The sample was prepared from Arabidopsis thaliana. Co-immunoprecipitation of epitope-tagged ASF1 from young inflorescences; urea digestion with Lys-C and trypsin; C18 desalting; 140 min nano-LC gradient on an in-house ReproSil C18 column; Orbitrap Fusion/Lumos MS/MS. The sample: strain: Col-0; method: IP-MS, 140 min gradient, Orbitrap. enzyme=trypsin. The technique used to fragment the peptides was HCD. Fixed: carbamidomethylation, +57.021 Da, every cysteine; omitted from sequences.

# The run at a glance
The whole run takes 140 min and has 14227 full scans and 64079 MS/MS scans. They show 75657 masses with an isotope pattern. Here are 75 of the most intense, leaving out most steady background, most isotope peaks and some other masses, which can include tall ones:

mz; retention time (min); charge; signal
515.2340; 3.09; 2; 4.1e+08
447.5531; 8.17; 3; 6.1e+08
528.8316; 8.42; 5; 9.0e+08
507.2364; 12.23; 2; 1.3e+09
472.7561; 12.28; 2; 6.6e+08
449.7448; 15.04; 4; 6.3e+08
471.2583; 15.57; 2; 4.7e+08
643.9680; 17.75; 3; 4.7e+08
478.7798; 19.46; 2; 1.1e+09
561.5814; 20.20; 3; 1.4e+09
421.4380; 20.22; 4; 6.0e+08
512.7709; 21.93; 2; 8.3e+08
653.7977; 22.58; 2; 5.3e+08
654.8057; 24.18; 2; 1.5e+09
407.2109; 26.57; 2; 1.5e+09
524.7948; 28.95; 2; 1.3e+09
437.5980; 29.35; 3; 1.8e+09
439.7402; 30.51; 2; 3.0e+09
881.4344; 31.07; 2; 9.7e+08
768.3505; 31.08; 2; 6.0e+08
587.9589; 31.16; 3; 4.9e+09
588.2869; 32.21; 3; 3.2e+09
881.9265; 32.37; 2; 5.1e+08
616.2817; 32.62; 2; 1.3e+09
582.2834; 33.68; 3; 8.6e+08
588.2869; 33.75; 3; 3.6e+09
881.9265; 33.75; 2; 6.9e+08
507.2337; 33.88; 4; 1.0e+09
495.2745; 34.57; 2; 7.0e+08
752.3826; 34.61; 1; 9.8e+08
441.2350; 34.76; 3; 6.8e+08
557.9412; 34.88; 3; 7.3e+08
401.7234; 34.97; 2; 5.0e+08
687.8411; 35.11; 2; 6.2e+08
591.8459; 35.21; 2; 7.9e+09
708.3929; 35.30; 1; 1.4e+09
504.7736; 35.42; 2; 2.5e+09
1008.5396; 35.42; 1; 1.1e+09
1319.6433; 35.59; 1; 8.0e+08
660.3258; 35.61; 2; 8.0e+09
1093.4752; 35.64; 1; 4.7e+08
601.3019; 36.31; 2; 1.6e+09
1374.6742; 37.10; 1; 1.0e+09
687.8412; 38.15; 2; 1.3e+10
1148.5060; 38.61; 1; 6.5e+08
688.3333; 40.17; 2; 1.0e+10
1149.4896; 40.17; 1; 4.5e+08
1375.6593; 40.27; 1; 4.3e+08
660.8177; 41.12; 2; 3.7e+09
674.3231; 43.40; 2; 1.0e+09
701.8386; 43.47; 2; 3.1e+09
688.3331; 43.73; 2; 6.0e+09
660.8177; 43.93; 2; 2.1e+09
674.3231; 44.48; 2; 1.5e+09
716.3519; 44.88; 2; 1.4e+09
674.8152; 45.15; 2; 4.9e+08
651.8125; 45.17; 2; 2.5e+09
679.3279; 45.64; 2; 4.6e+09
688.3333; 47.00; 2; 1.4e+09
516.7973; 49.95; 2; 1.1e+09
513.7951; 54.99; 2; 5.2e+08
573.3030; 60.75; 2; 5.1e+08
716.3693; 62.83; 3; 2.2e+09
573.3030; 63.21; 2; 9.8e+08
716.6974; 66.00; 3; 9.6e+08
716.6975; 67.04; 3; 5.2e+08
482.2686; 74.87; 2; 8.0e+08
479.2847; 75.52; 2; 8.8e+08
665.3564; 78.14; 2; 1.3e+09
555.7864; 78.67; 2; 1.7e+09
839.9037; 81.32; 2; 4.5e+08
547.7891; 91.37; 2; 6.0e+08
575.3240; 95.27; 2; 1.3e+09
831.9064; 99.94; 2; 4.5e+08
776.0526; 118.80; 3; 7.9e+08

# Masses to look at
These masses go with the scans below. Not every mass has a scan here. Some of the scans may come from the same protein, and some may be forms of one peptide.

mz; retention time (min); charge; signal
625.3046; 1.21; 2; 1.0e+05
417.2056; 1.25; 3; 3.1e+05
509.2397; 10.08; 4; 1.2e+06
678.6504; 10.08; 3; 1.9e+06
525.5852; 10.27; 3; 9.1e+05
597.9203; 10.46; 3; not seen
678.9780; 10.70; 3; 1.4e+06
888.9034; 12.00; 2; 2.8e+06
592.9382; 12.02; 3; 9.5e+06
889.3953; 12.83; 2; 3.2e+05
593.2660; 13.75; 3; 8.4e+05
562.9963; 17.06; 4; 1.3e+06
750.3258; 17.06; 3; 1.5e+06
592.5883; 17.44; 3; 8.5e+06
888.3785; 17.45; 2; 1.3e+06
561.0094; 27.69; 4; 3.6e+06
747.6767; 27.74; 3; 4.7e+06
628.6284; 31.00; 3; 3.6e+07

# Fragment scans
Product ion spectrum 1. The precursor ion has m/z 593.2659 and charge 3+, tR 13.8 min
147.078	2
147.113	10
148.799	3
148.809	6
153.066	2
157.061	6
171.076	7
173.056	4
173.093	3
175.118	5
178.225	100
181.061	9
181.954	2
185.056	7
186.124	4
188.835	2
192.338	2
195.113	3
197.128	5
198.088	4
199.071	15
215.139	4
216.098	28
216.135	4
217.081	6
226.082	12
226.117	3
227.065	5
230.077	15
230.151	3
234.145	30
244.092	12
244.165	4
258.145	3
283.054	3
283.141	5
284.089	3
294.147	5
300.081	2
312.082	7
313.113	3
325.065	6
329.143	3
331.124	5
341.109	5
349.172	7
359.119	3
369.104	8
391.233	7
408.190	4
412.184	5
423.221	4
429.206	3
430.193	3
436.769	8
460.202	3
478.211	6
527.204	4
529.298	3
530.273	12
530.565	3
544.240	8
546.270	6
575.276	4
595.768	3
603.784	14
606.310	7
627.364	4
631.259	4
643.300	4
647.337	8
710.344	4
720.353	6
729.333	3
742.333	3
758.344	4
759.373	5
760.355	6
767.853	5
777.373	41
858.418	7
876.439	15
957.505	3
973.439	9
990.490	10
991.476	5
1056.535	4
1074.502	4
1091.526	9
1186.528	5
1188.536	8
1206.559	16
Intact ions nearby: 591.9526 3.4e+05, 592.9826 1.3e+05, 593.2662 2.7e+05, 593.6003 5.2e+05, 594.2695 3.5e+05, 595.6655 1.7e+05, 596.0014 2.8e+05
Possible peptides:
- NEN[Deamidated]GGVDTNVGNKEDSK, probability 90%
Labelled peaks: y1 (147.113) | y2 (234.145) | y3 (349.172) | y4 (478.211) | y5 (606.310) | y6 (720.353) | y7 (777.373) | y8 (876.439) | y9 (990.490) | y10 (1091.526) | y10^2 (546.270) | y11 (1206.559) | y11^2 (603.784) | y14^2 (710.344) | y15^2 (767.853) | b2 (244.092) | b3 (359.119) | y2-H2O (216.135) | y4-H2O (460.202) | y7-NH3 (760.355) | y10-NH3 (1074.502) | b2-H2O (226.082) | b2-NH3 (227.065) | b3-H2O (341.109) | a2 (216.098) | a3 (331.124) | int N[Deamidated]G (173.056) | int DT-H2O (199.071) | int DT (217.081) | int N[Deamidated]GG (230.077) | int KE-CO (230.151) | int KE (258.145) | int N[Deamidated]GGV (329.143) | int GNKE (429.206) | int VDTN (430.193)

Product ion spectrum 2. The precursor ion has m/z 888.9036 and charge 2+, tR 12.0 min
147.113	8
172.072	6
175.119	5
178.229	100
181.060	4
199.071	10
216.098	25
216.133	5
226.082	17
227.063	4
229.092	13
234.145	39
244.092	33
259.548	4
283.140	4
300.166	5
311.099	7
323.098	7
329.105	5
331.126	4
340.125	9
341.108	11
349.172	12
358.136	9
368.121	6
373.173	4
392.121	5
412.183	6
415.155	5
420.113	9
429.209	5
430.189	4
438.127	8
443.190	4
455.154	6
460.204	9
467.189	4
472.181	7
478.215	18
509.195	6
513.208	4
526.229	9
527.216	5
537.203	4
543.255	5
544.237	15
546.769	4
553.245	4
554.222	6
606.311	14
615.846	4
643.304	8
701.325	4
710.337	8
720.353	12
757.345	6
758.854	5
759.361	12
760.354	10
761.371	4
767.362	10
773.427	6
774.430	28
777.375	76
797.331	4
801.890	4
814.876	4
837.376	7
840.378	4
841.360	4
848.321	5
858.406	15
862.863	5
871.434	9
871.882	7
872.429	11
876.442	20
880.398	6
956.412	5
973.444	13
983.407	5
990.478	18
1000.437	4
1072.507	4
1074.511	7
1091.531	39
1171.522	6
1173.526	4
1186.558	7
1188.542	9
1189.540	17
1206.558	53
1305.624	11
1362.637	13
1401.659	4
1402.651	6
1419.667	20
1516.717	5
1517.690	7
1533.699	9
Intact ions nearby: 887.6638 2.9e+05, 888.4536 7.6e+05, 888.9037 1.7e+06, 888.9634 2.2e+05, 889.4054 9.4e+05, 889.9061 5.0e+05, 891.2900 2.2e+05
Relative to scan 1, the neutral mass is about 0.98 Da lighter. Recurring here: that scan's y5, y6, y7, y8, y9, y10, y11 and y14^2. Moved by the same mass, divided by the ion's charge: scan 1's b3 to 358.136, y15^2 to 767.362.
Possible peptides:
- NENGGVDTNVGNKEDSK, probability 99%
Labelled peaks: y1 (147.113) | y2 (234.145) | y3 (349.172) | y4 (478.215) | y5 (606.311) | y6 (720.353) | y7 (777.375) | y8 (876.442) | y9 (990.478) | y10 (1091.531) | y11 (1206.558) | y12 (1305.624) | y13 (1362.637) | y14 (1419.667) | y14^2 (710.337) | y15 (1533.699) | y15^2 (767.362) | b2 (244.092) | b3 (358.136) | b4 (415.155) | b5 (472.181) | b10 (1000.437) | y2-H2O (216.133) | y4-H2O (460.204) | y7-H2O (759.361) | y7-NH3 (760.354) | y10-NH3 (1074.511) | y11-H2O (1188.542) | y11-NH3 (1189.540) | y14-H2O (1401.659) | y14-NH3 (1402.651) | y14-H2O^2 (701.325) | y15-NH3^2 (758.854) | b2-H2O (226.082) | b2-NH3 (227.063) | b3-H2O (340.125) | b3-NH3 (341.108) | b5-NH3 (455.154) | b6-NH3 (554.222) | b10-NH3 (983.407) | a2 (216.098) | prec-NH3^2 (880.398) | int NG (172.072) | int NGG (229.092) | int GNK (300.166) | int DTN (331.126) | int KED (373.173) | int GNKE (429.209)

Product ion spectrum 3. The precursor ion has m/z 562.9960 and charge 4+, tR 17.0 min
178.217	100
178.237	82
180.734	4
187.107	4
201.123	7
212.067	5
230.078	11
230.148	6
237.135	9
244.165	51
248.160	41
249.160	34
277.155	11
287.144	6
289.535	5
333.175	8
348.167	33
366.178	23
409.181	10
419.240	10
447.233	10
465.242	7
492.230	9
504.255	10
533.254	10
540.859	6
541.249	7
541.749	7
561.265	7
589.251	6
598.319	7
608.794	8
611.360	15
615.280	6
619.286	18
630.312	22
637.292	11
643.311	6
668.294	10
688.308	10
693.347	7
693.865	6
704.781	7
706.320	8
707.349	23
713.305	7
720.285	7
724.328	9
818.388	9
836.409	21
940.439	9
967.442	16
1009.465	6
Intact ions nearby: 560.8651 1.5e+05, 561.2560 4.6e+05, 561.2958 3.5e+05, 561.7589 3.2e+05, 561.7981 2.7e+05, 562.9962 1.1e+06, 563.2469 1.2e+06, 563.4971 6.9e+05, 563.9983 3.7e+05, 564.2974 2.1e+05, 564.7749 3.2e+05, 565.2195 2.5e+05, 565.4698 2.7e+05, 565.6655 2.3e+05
Possible peptides:
- EVHVGDSTNDNNMESKEDTK, probability 99%
Labelled peaks: y2 (248.160) | y4 (492.230) | y6 (707.349) | y7 (836.409) | y8 (967.442) | y9^2 (541.249) | b3 (366.178) | b4 (465.242) | b6 (637.292) | b7 (724.328) | y2-H2O (230.148) | y7-H2O (818.388) | y10-H2O^2 (589.251) | b3-H2O (348.167) | b4-H2O (447.233) | b5-H2O (504.255) | b6-H2O (619.286) | b7-H2O (706.320) | a2 (201.123) | int HVGD (409.181) | y9^2 iso1 (541.749)

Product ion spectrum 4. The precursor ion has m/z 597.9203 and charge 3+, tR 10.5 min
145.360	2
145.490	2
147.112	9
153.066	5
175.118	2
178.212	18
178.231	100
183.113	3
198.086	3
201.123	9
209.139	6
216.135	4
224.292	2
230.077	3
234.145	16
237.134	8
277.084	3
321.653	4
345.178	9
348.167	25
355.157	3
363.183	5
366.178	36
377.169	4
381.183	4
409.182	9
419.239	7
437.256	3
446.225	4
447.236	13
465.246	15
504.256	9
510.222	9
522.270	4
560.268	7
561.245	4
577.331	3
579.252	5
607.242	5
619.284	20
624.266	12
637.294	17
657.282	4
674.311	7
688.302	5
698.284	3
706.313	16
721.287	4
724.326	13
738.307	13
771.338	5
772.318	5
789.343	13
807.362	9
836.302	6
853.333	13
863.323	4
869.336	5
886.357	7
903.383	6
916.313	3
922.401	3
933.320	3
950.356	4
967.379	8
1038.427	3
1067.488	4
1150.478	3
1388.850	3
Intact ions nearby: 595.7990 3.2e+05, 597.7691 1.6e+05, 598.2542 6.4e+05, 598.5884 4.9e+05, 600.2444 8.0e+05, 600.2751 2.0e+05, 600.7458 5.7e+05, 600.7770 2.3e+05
Compared with scan 3, the neutral mass is about 457.22 Da lighter. Shared peaks include scan 3's b3, b4, b6 and b7. Moved by the same mass: that scan's y8 to 510.222 (y4 here).
Possible peptides:
- EVHVGDSTNDNNM[Oxidation]ESK, probability 99%
Labelled peaks: y1 (147.112) | y2 (234.145) | y3 (363.183) | y4 (510.222) | y5 (624.266) | y6 (738.307) | y7 (853.333) | y8 (967.379) | b3 (366.178) | b4 (465.246) | b5 (522.270) | b6 (637.294) | b7 (724.326) | y2-H2O (216.135) | y3-H2O (345.178) | y4-CH4SO (446.225) | y5-CH4SO (560.268) | y5-NH3 (607.242) | y6-CH4SO (674.311) | y6-NH3 (721.287) | y7-CH4SO (789.343) | y7-NH3 (836.302) | y8-CH4SO (903.383) | y8-NH3 (950.356) | b3-H2O (348.167) | b4-H2O (447.236) | b5-H2O (504.256) | b6-H2O (619.284) | b7-H2O (706.313) | b8-H2O (807.362) | b9-NH3 (922.401) | b11-H2O (1150.478) | a2 (201.123) | int VH-CO (209.139) | int ND (230.077) | int VH (237.134) | int M[Oxidation]E (277.084) | int HVGD (409.182)

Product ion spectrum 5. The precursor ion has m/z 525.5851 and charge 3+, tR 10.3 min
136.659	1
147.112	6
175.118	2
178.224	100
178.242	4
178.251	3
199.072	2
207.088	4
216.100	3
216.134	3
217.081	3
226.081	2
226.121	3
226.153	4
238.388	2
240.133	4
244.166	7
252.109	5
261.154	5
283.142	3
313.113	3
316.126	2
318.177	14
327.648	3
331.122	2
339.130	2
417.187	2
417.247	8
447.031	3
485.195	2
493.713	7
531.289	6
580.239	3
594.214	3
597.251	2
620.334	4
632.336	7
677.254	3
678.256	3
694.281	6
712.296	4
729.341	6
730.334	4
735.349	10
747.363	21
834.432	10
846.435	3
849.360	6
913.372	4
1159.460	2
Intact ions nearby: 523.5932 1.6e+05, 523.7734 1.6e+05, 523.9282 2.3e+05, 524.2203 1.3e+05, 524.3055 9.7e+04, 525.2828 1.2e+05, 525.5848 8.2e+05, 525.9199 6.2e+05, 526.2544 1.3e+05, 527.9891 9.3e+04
Possible peptides:
- EKNENGGVDTNVGNK, probability 99%
Labelled peaks: y1 (147.112) | y2 (261.154) | y3 (318.177) | y4 (417.247) | y5 (531.289) | y6 (632.336) | y7 (747.363) | y8 (846.435) | y7-NH3 (730.334) | b2-H2O (240.133) | b6-H2O^2 (327.648) | b7-NH3 (712.296) | int DTN-H2O (313.113) | int DTN (331.122)

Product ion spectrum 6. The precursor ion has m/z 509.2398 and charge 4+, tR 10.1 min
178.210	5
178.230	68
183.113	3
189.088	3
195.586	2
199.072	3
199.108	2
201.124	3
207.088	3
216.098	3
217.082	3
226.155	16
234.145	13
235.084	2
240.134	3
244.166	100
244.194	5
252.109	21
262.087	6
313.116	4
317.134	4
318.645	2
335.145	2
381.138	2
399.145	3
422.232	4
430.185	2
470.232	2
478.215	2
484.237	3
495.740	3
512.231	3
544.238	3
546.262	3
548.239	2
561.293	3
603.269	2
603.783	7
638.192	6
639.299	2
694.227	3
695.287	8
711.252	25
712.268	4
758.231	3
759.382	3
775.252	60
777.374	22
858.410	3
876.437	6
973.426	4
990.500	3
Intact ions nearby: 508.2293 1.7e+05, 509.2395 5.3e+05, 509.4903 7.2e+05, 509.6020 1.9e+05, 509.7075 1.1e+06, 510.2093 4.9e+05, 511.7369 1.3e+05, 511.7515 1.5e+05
Relative to scan 2, the neutral mass is about 257.14 Da heavier. The peaks in common include that scan's y2, y4, y7, y8 and y9.
Possible peptides:
- EKNENGGVDTNVGNKEDSK, probability 90%
Labelled peaks: y2 (234.145) | y4 (478.215) | y7 (777.374) | y8 (876.437) | y9 (990.500) | y9^2 (495.740) | y10^2 (546.262) | y11^2 (603.783) | b2-H2O (240.134)

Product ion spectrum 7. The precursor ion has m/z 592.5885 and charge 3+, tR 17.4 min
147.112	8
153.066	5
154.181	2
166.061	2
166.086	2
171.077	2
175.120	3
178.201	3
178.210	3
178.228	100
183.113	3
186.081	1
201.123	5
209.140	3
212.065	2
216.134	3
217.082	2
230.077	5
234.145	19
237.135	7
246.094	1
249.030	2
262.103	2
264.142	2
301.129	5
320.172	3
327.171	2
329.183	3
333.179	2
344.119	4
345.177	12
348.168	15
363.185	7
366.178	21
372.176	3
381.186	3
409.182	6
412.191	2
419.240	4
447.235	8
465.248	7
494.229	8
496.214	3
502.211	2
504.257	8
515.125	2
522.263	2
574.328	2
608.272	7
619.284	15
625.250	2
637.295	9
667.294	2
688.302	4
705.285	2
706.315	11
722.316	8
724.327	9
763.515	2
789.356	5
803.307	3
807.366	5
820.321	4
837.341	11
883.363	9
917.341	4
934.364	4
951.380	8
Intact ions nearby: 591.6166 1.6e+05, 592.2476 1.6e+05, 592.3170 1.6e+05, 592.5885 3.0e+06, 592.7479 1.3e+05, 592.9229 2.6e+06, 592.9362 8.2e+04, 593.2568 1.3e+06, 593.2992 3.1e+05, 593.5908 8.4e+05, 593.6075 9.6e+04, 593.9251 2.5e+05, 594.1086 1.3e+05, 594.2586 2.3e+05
Relative to scan 4, the neutral mass is about 16.00 Da lighter. The peaks in common include scan 4's b3, b4, b5, b6, b7, y1, y2 and y3. Shifted by that mass: scan 4's y4 to 494.229, y5 to 608.272, y6 to 722.316, y7 to 837.341, y8 to 951.380.
Possible peptides:
- EVHVGDSTNDNNMESK, probability 99%
Labelled peaks: y1 (147.112) | y2 (234.145) | y3 (363.185) | y4 (494.229) | y5 (608.272) | y6 (722.316) | y7 (837.341) | y8 (951.380) | b3 (366.178) | b4 (465.248) | b5 (522.263) | b6 (637.295) | b7 (724.327) | y2-H2O (216.134) | y3-H2O (345.177) | y6-NH3 (705.285) | y7-NH3 (820.321) | y8-NH3 (934.364) | b3-H2O (348.168) | b4-H2O (447.235) | b5-H2O (504.257) | b6-H2O (619.284) | b7-H2O (706.315) | b8-H2O (807.366) | a2 (201.123) | int VH-CO (209.140) | int ES (217.082) | int ND (230.077) | int VH (237.135) | int NDN (344.119) | int HVGD (409.182)

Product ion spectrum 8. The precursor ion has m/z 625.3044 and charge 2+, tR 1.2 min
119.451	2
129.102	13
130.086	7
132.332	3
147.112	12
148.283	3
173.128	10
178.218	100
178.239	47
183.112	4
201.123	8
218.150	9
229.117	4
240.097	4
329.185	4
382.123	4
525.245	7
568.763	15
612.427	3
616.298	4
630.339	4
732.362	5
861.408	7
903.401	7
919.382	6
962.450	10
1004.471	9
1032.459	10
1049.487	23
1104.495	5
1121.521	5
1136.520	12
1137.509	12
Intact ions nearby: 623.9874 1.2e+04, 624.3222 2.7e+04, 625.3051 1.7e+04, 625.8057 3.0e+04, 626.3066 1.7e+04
Possible peptides:
- LSSTENRDEAK, probability 99%
Labelled peaks: y1 (147.112) | y2 (218.150) | y6 (732.362) | y7 (861.408) | y8 (962.450) | y9 (1049.487) | y9^2 (525.245) | y10 (1136.520) | y10^2 (568.763) | b2 (201.123) | b9 (1032.459) | y1-H2O (129.102) | y1-NH3 (130.086) | y3-H2O (329.185) | b2-H2O (183.112) | a2 (173.128) | prec-H2O^2 (616.298)

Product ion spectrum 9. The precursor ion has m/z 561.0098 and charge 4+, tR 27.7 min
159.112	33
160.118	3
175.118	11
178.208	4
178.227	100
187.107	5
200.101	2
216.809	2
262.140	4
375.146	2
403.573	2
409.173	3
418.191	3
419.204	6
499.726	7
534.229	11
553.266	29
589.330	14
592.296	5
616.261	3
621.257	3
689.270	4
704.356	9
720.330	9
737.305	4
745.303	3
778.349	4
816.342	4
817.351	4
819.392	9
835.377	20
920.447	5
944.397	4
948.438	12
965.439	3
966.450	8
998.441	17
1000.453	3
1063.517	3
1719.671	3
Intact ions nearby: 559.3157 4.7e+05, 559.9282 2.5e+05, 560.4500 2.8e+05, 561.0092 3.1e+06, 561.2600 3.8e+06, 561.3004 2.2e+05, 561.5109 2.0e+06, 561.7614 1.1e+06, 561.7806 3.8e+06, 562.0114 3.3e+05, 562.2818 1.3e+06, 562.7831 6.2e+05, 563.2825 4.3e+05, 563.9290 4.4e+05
Possible peptides:
- SVDDKQEEAQIYGGESKDDK, probability 90%
Labelled peaks: y2 (262.140) | y5 (592.296) | y7 (778.349) | y8 (835.377) | y8^2 (418.191) | y9 (998.441) | y9^2 (499.726) | y13^2 (720.330) | b2 (187.107) | a2 (159.112) | a2 iso1 (160.118)

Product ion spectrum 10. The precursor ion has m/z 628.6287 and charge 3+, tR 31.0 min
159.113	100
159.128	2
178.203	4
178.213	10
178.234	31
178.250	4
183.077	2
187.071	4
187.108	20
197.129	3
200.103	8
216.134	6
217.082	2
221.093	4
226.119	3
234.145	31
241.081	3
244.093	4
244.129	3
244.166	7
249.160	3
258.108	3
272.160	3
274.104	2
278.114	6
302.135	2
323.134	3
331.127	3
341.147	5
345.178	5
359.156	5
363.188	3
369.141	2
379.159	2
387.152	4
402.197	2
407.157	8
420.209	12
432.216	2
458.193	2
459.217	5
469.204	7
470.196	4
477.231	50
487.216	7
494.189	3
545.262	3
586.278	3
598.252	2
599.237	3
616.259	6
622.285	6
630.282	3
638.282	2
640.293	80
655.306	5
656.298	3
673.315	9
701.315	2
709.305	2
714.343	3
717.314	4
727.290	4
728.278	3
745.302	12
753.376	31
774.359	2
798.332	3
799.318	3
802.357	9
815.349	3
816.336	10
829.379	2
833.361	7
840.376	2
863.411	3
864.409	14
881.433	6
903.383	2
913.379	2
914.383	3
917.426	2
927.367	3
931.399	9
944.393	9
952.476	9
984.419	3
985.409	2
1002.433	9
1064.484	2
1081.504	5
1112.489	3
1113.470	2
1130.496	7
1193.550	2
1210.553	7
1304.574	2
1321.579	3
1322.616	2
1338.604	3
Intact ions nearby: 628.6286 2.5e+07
Possible peptides:
- SVDDKQEEAQIYGGESK via the M+1 peak, probability 99%
Labelled peaks: y2 (234.145) | y3 (363.188) | y4 (420.209) | y5 (477.231) | y6 (640.293) | y7 (753.376) | y8 (881.433) | y9 (952.476) | y10 (1081.504) | y11 (1210.553) | y12 (1338.604) | b2 (187.108) | b3 (302.135) | b5 (545.262) | b6 (673.315) | b7 (802.357) | b8 (931.399) | b9 (1002.433) | b10 (1130.496) | b11^2 (622.285) | y2-H2O (216.134) | y3-H2O (345.178) | y4-H2O (402.197) | y5-H2O (459.217) | y8-NH3 (864.409) | y8-H2O^2 (432.216) | y10-NH3 (1064.484) | y12-NH3 (1321.579) | y15-NH3^2 (840.376) | b6-H2O (655.306) | b6-NH3 (656.298) | b8-H2O (913.379) | b8-NH3 (914.383) | b9-H2O (984.419) | b9-NH3 (985.409) | b10-H2O (1112.489) | b10-NH3 (1113.470) | a2 (159.113) | a7 (774.359) | int GE (187.071) | int AQ (200.103) | int ES (217.082) | int YG (221.093) | int GGE (244.093) | int DK (244.129) | int QE (258.108) | int GES (274.104) | int YGG (278.114) | int GGES (331.127) | int DDK (359.156) | int QEE-H2O (369.141) | int QEE (387.152) | int YGGE (407.157) | int DDKQ (487.216)

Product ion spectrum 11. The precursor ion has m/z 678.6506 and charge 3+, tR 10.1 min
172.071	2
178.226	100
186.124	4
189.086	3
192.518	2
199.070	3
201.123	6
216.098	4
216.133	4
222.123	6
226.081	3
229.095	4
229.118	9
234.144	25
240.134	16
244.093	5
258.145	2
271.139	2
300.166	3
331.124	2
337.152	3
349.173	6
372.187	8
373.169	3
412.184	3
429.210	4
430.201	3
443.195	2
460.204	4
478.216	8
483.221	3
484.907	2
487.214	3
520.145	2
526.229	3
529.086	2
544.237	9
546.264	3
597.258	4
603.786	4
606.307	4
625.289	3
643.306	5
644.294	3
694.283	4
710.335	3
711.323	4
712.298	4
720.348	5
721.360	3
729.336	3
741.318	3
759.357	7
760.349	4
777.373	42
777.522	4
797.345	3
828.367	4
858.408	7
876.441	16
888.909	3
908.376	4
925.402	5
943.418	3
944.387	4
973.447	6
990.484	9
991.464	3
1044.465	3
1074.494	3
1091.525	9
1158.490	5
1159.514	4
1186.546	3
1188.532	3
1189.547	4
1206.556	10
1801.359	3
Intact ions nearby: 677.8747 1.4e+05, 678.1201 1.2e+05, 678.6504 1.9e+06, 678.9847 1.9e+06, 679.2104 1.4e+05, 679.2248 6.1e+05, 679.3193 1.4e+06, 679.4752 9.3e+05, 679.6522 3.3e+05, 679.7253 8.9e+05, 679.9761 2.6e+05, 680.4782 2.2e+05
The same neutral mass as scan 6, at another charge and at about the same time. The peaks in common include that scan's y2, y4, y7, y8, y9, y10^2 and y11^2.
Possible peptides:
- EKNENGGVDTNVGNKEDSK, probability 99%
Labelled peaks: y2 (234.144) | y3 (349.173) | y4 (478.216) | y5 (606.307) | y6 (720.348) | y7 (777.373) | y8 (876.441) | y9 (990.484) | y10 (1091.525) | y10^2 (546.264) | y11 (1206.556) | y11^2 (603.786) | y14^2 (710.335) | y17^2 (888.909) | b2 (258.145) | b3 (372.187) | b9 (943.418) | b10 (1044.465) | b11 (1158.490) | y2-H2O (216.133) | y4-H2O (460.204) | y7-H2O (759.357) | y7-NH3 (760.349) | y9-NH3 (973.447) | y10-NH3 (1074.494) | y11-H2O (1188.532) | y11-NH3 (1189.547) | b2-H2O (240.134) | b4-H2O (483.221) | b5-H2O (597.258) | b7-NH3 (712.298) | b9-H2O (925.402) | int NG (172.071) | int TN (216.098) | int NE-H2O (226.081) | int NGG (229.095) | int NE (244.093) | int NVG (271.139) | int GNK (300.166) | int DTN (331.124) | int KED (373.169) | int GNKE (429.210) | int NKED (487.214)

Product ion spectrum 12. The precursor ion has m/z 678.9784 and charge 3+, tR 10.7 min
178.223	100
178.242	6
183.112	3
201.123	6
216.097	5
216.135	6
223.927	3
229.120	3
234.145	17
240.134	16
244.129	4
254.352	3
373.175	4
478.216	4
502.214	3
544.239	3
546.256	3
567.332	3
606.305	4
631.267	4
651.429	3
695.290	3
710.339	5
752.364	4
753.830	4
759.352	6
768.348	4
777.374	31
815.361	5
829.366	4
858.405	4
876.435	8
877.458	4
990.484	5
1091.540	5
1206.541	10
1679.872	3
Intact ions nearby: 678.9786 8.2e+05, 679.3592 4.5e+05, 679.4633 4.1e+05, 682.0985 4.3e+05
Against scan 6, the neutral mass is about 0.98 Da heavier. Recurring here: scan 6's y2, y4, y7, y8 and y9.
Possible peptides:
- EKN[Deamidated]ENGGVDTNVGNKEDSK, probability 90%
- EKNEN[Deamidated]GGVDTNVGNKEDSK, probability 10%
Positional isomers that this scan does not fully resolve.
Labelled peaks under the best match: y2 (234.145) | y4 (478.216) | y5 (606.305) | y7 (777.374) | y8 (876.435) | y9 (990.484) | y10 (1091.540) | y11 (1206.541) | y14^2 (710.339) | b3 (373.175) | b4 (502.214) | b8 (829.366) | y2-H2O (216.135) | y7-H2O (759.352) | b2-H2O (240.134) | int TN (216.097) | int KN[Deamidated] (244.129)

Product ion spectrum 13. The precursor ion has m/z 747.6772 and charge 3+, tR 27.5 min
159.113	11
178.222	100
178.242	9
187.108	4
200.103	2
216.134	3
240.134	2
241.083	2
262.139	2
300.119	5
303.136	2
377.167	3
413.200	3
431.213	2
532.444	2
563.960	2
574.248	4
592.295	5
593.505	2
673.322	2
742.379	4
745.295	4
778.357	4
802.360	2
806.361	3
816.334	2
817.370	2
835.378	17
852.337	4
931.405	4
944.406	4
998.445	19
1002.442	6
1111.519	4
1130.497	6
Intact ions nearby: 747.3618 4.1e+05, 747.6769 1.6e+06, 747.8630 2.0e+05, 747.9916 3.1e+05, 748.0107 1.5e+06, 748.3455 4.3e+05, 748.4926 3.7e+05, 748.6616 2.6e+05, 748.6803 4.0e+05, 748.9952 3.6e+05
The same neutral mass as scan 9, in a different charge state and at about the same time. Shared peaks include scan 9's b2, y2, y5, y7, y8 and y9.
Possible peptides:
- SVDDKQEEAQIYGGESKDDK, probability 99%
Labelled peaks: y2 (262.139) | y3 (377.167) | y5 (592.295) | y7 (778.357) | y8 (835.378) | y9 (998.445) | y10 (1111.519) | b2 (187.108) | b6 (673.322) | b7 (802.360) | b8 (931.405) | b9 (1002.442) | b10 (1130.497) | y8-H2O (817.370) | a2 (159.113)

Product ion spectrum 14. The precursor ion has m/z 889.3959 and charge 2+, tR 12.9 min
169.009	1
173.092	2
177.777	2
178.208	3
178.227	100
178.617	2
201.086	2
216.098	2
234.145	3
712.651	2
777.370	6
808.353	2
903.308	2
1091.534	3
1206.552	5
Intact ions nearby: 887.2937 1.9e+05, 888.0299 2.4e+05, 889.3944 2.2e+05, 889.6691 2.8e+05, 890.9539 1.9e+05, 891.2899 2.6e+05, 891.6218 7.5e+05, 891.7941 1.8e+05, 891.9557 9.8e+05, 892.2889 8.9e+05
The same neutral mass as scan 1, in a different charge state. Shared peaks include that scan's y2, y7, y10 and y11.
Possible peptides:
- NEN[Deamidated]GGVDTNVGNKEDSK, probability 70%
- N[Deamidated]ENGGVDTNVGNKEDSK, probability 15%
- something unlisted, probability 15%
Labelled peaks under the best match: y2 (234.145) | y7 (777.370) | y10 (1091.534) | y11 (1206.552) | a2 (216.098)

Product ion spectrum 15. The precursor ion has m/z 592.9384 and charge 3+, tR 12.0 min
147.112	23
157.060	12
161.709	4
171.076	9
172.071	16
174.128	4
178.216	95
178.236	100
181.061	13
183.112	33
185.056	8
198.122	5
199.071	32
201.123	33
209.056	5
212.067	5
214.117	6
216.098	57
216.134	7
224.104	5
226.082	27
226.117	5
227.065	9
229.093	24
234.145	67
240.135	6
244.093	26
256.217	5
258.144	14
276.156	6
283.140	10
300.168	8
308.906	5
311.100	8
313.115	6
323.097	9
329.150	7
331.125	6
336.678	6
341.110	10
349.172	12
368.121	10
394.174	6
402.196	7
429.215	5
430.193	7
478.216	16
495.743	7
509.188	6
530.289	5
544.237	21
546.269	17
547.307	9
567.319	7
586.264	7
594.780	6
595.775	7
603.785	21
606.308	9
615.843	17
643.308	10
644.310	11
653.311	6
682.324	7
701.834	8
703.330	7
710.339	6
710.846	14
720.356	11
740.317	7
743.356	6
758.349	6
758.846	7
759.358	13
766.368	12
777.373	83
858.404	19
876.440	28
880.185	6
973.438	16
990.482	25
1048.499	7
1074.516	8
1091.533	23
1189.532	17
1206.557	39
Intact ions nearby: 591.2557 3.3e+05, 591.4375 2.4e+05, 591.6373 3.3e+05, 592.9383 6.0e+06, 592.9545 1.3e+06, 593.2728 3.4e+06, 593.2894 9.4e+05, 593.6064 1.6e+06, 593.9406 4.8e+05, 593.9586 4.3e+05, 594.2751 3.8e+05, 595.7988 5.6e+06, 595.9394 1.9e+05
The same neutral mass as scan 2, at another charge and at about the same time. Shared peaks include scan 2's y5, y6, y7, y8, y9, y10, y11 and y14^2.
Possible peptides:
- NENGGVDTNVGNKEDSK, probability 99%
Labelled peaks: y1 (147.112) | y2 (234.145) | y3 (349.172) | y4 (478.216) | y5 (606.308) | y6 (720.356) | y7 (777.373) | y8 (876.440) | y9 (990.482) | y9^2 (495.743) | y10 (1091.533) | y10^2 (546.269) | y11 (1206.557) | y11^2 (603.785) | y12^2 (653.311) | y14^2 (710.339) | b2 (244.093) | y2-H2O (216.134) | y6-NH3 (703.330) | y7-H2O (759.358) | y10-NH3 (1074.516) | y11-NH3 (1189.532) | y11-H2O^2 (594.780) | y12-H2O^2 (644.310) | y14-NH3^2 (701.834) | y15-H2O^2 (758.349) | y15-NH3^2 (758.846) | b2-H2O (226.082) | b2-NH3 (227.065) | b3-NH3 (341.110) | a2 (216.098) | int NG (172.071) | int NV (214.117) | int NGG (229.093) | int KE-H2O (240.135) | int KE (258.144) | int GNK (300.168) | int DTN-H2O (313.115) | int DTN (331.125) | int VDTN (430.193)

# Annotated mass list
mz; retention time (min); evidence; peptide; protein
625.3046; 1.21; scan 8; LSSTENRDEAK; Transmembrane protein, putative (DUF1216) (Q9LH98)
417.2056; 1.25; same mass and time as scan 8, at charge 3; LSSTENRDEAK; Transmembrane protein, putative (DUF1216) (Q9LH98)
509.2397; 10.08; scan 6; EKNENGGVDTNVGNKEDSK; Transmembrane protein, putative (DUF1216) (Q9LH98)
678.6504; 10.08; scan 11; EKNENGGVDTNVGNKEDSK; Transmembrane protein, putative (DUF1216) (Q9LH98)
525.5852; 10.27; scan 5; EKNENGGVDTNVGNK; Transmembrane protein, putative (DUF1216) (Q9LH98)
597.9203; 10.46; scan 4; EVHVGDSTNDNNM[Oxidation]ESK; Transmembrane protein, putative (DUF1216) (Q9LH98)
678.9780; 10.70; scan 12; EKN[Deamidated]ENGGVDTNVGNKEDSK (site uncertain); Transmembrane protein, putative (DUF1216) (Q9LH98)
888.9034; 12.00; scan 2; NENGGVDTNVGNKEDSK; Transmembrane protein, putative (DUF1216) (Q9LH98)
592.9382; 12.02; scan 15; NENGGVDTNVGNKEDSK; Transmembrane protein, putative (DUF1216) (Q9LH98)
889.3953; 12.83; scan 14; NEN[Deamidated]GGVDTNVGNKEDSK (uncertain); Transmembrane protein, putative (DUF1216) (Q9LH98)
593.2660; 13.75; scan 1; NEN[Deamidated]GGVDTNVGNKEDSK; Transmembrane protein, putative (DUF1216) (Q9LH98)
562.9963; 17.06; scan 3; EVHVGDSTNDNNMESKEDTK; Transmembrane protein, putative (DUF1216) (Q9LH98)
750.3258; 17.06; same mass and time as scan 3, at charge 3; EVHVGDSTNDNNMESKEDTK; Transmembrane protein, putative (DUF1216) (Q9LH98)
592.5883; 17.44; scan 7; EVHVGDSTNDNNMESK; Transmembrane protein, putative (DUF1216) (Q9LH98)
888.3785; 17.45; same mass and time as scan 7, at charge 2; EVHVGDSTNDNNMESK; Transmembrane protein, putative (DUF1216) (Q9LH98)
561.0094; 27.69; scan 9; SVDDKQEEAQIYGGESKDDK; Transmembrane protein, putative (DUF1216) (Q9LH98)
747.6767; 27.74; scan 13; SVDDKQEEAQIYGGESKDDK; Transmembrane protein, putative (DUF1216) (Q9LH98)
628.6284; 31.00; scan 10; SVDDKQEEAQIYGGESK via the M+1 peak; Transmembrane protein, putative (DUF1216) (Q9LH98)

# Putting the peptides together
- Scans 1, 2, 3, 4, 5, 6, 7, 8, 9, 10, 11, 12, 13, 14 and 15: 8 peptides of Transmembrane protein, putative (DUF1216) (At3g28770, Q9LH98). These scans cover residues 661-680, 725-744, 807-817 and 841-859 of its 2081 residues.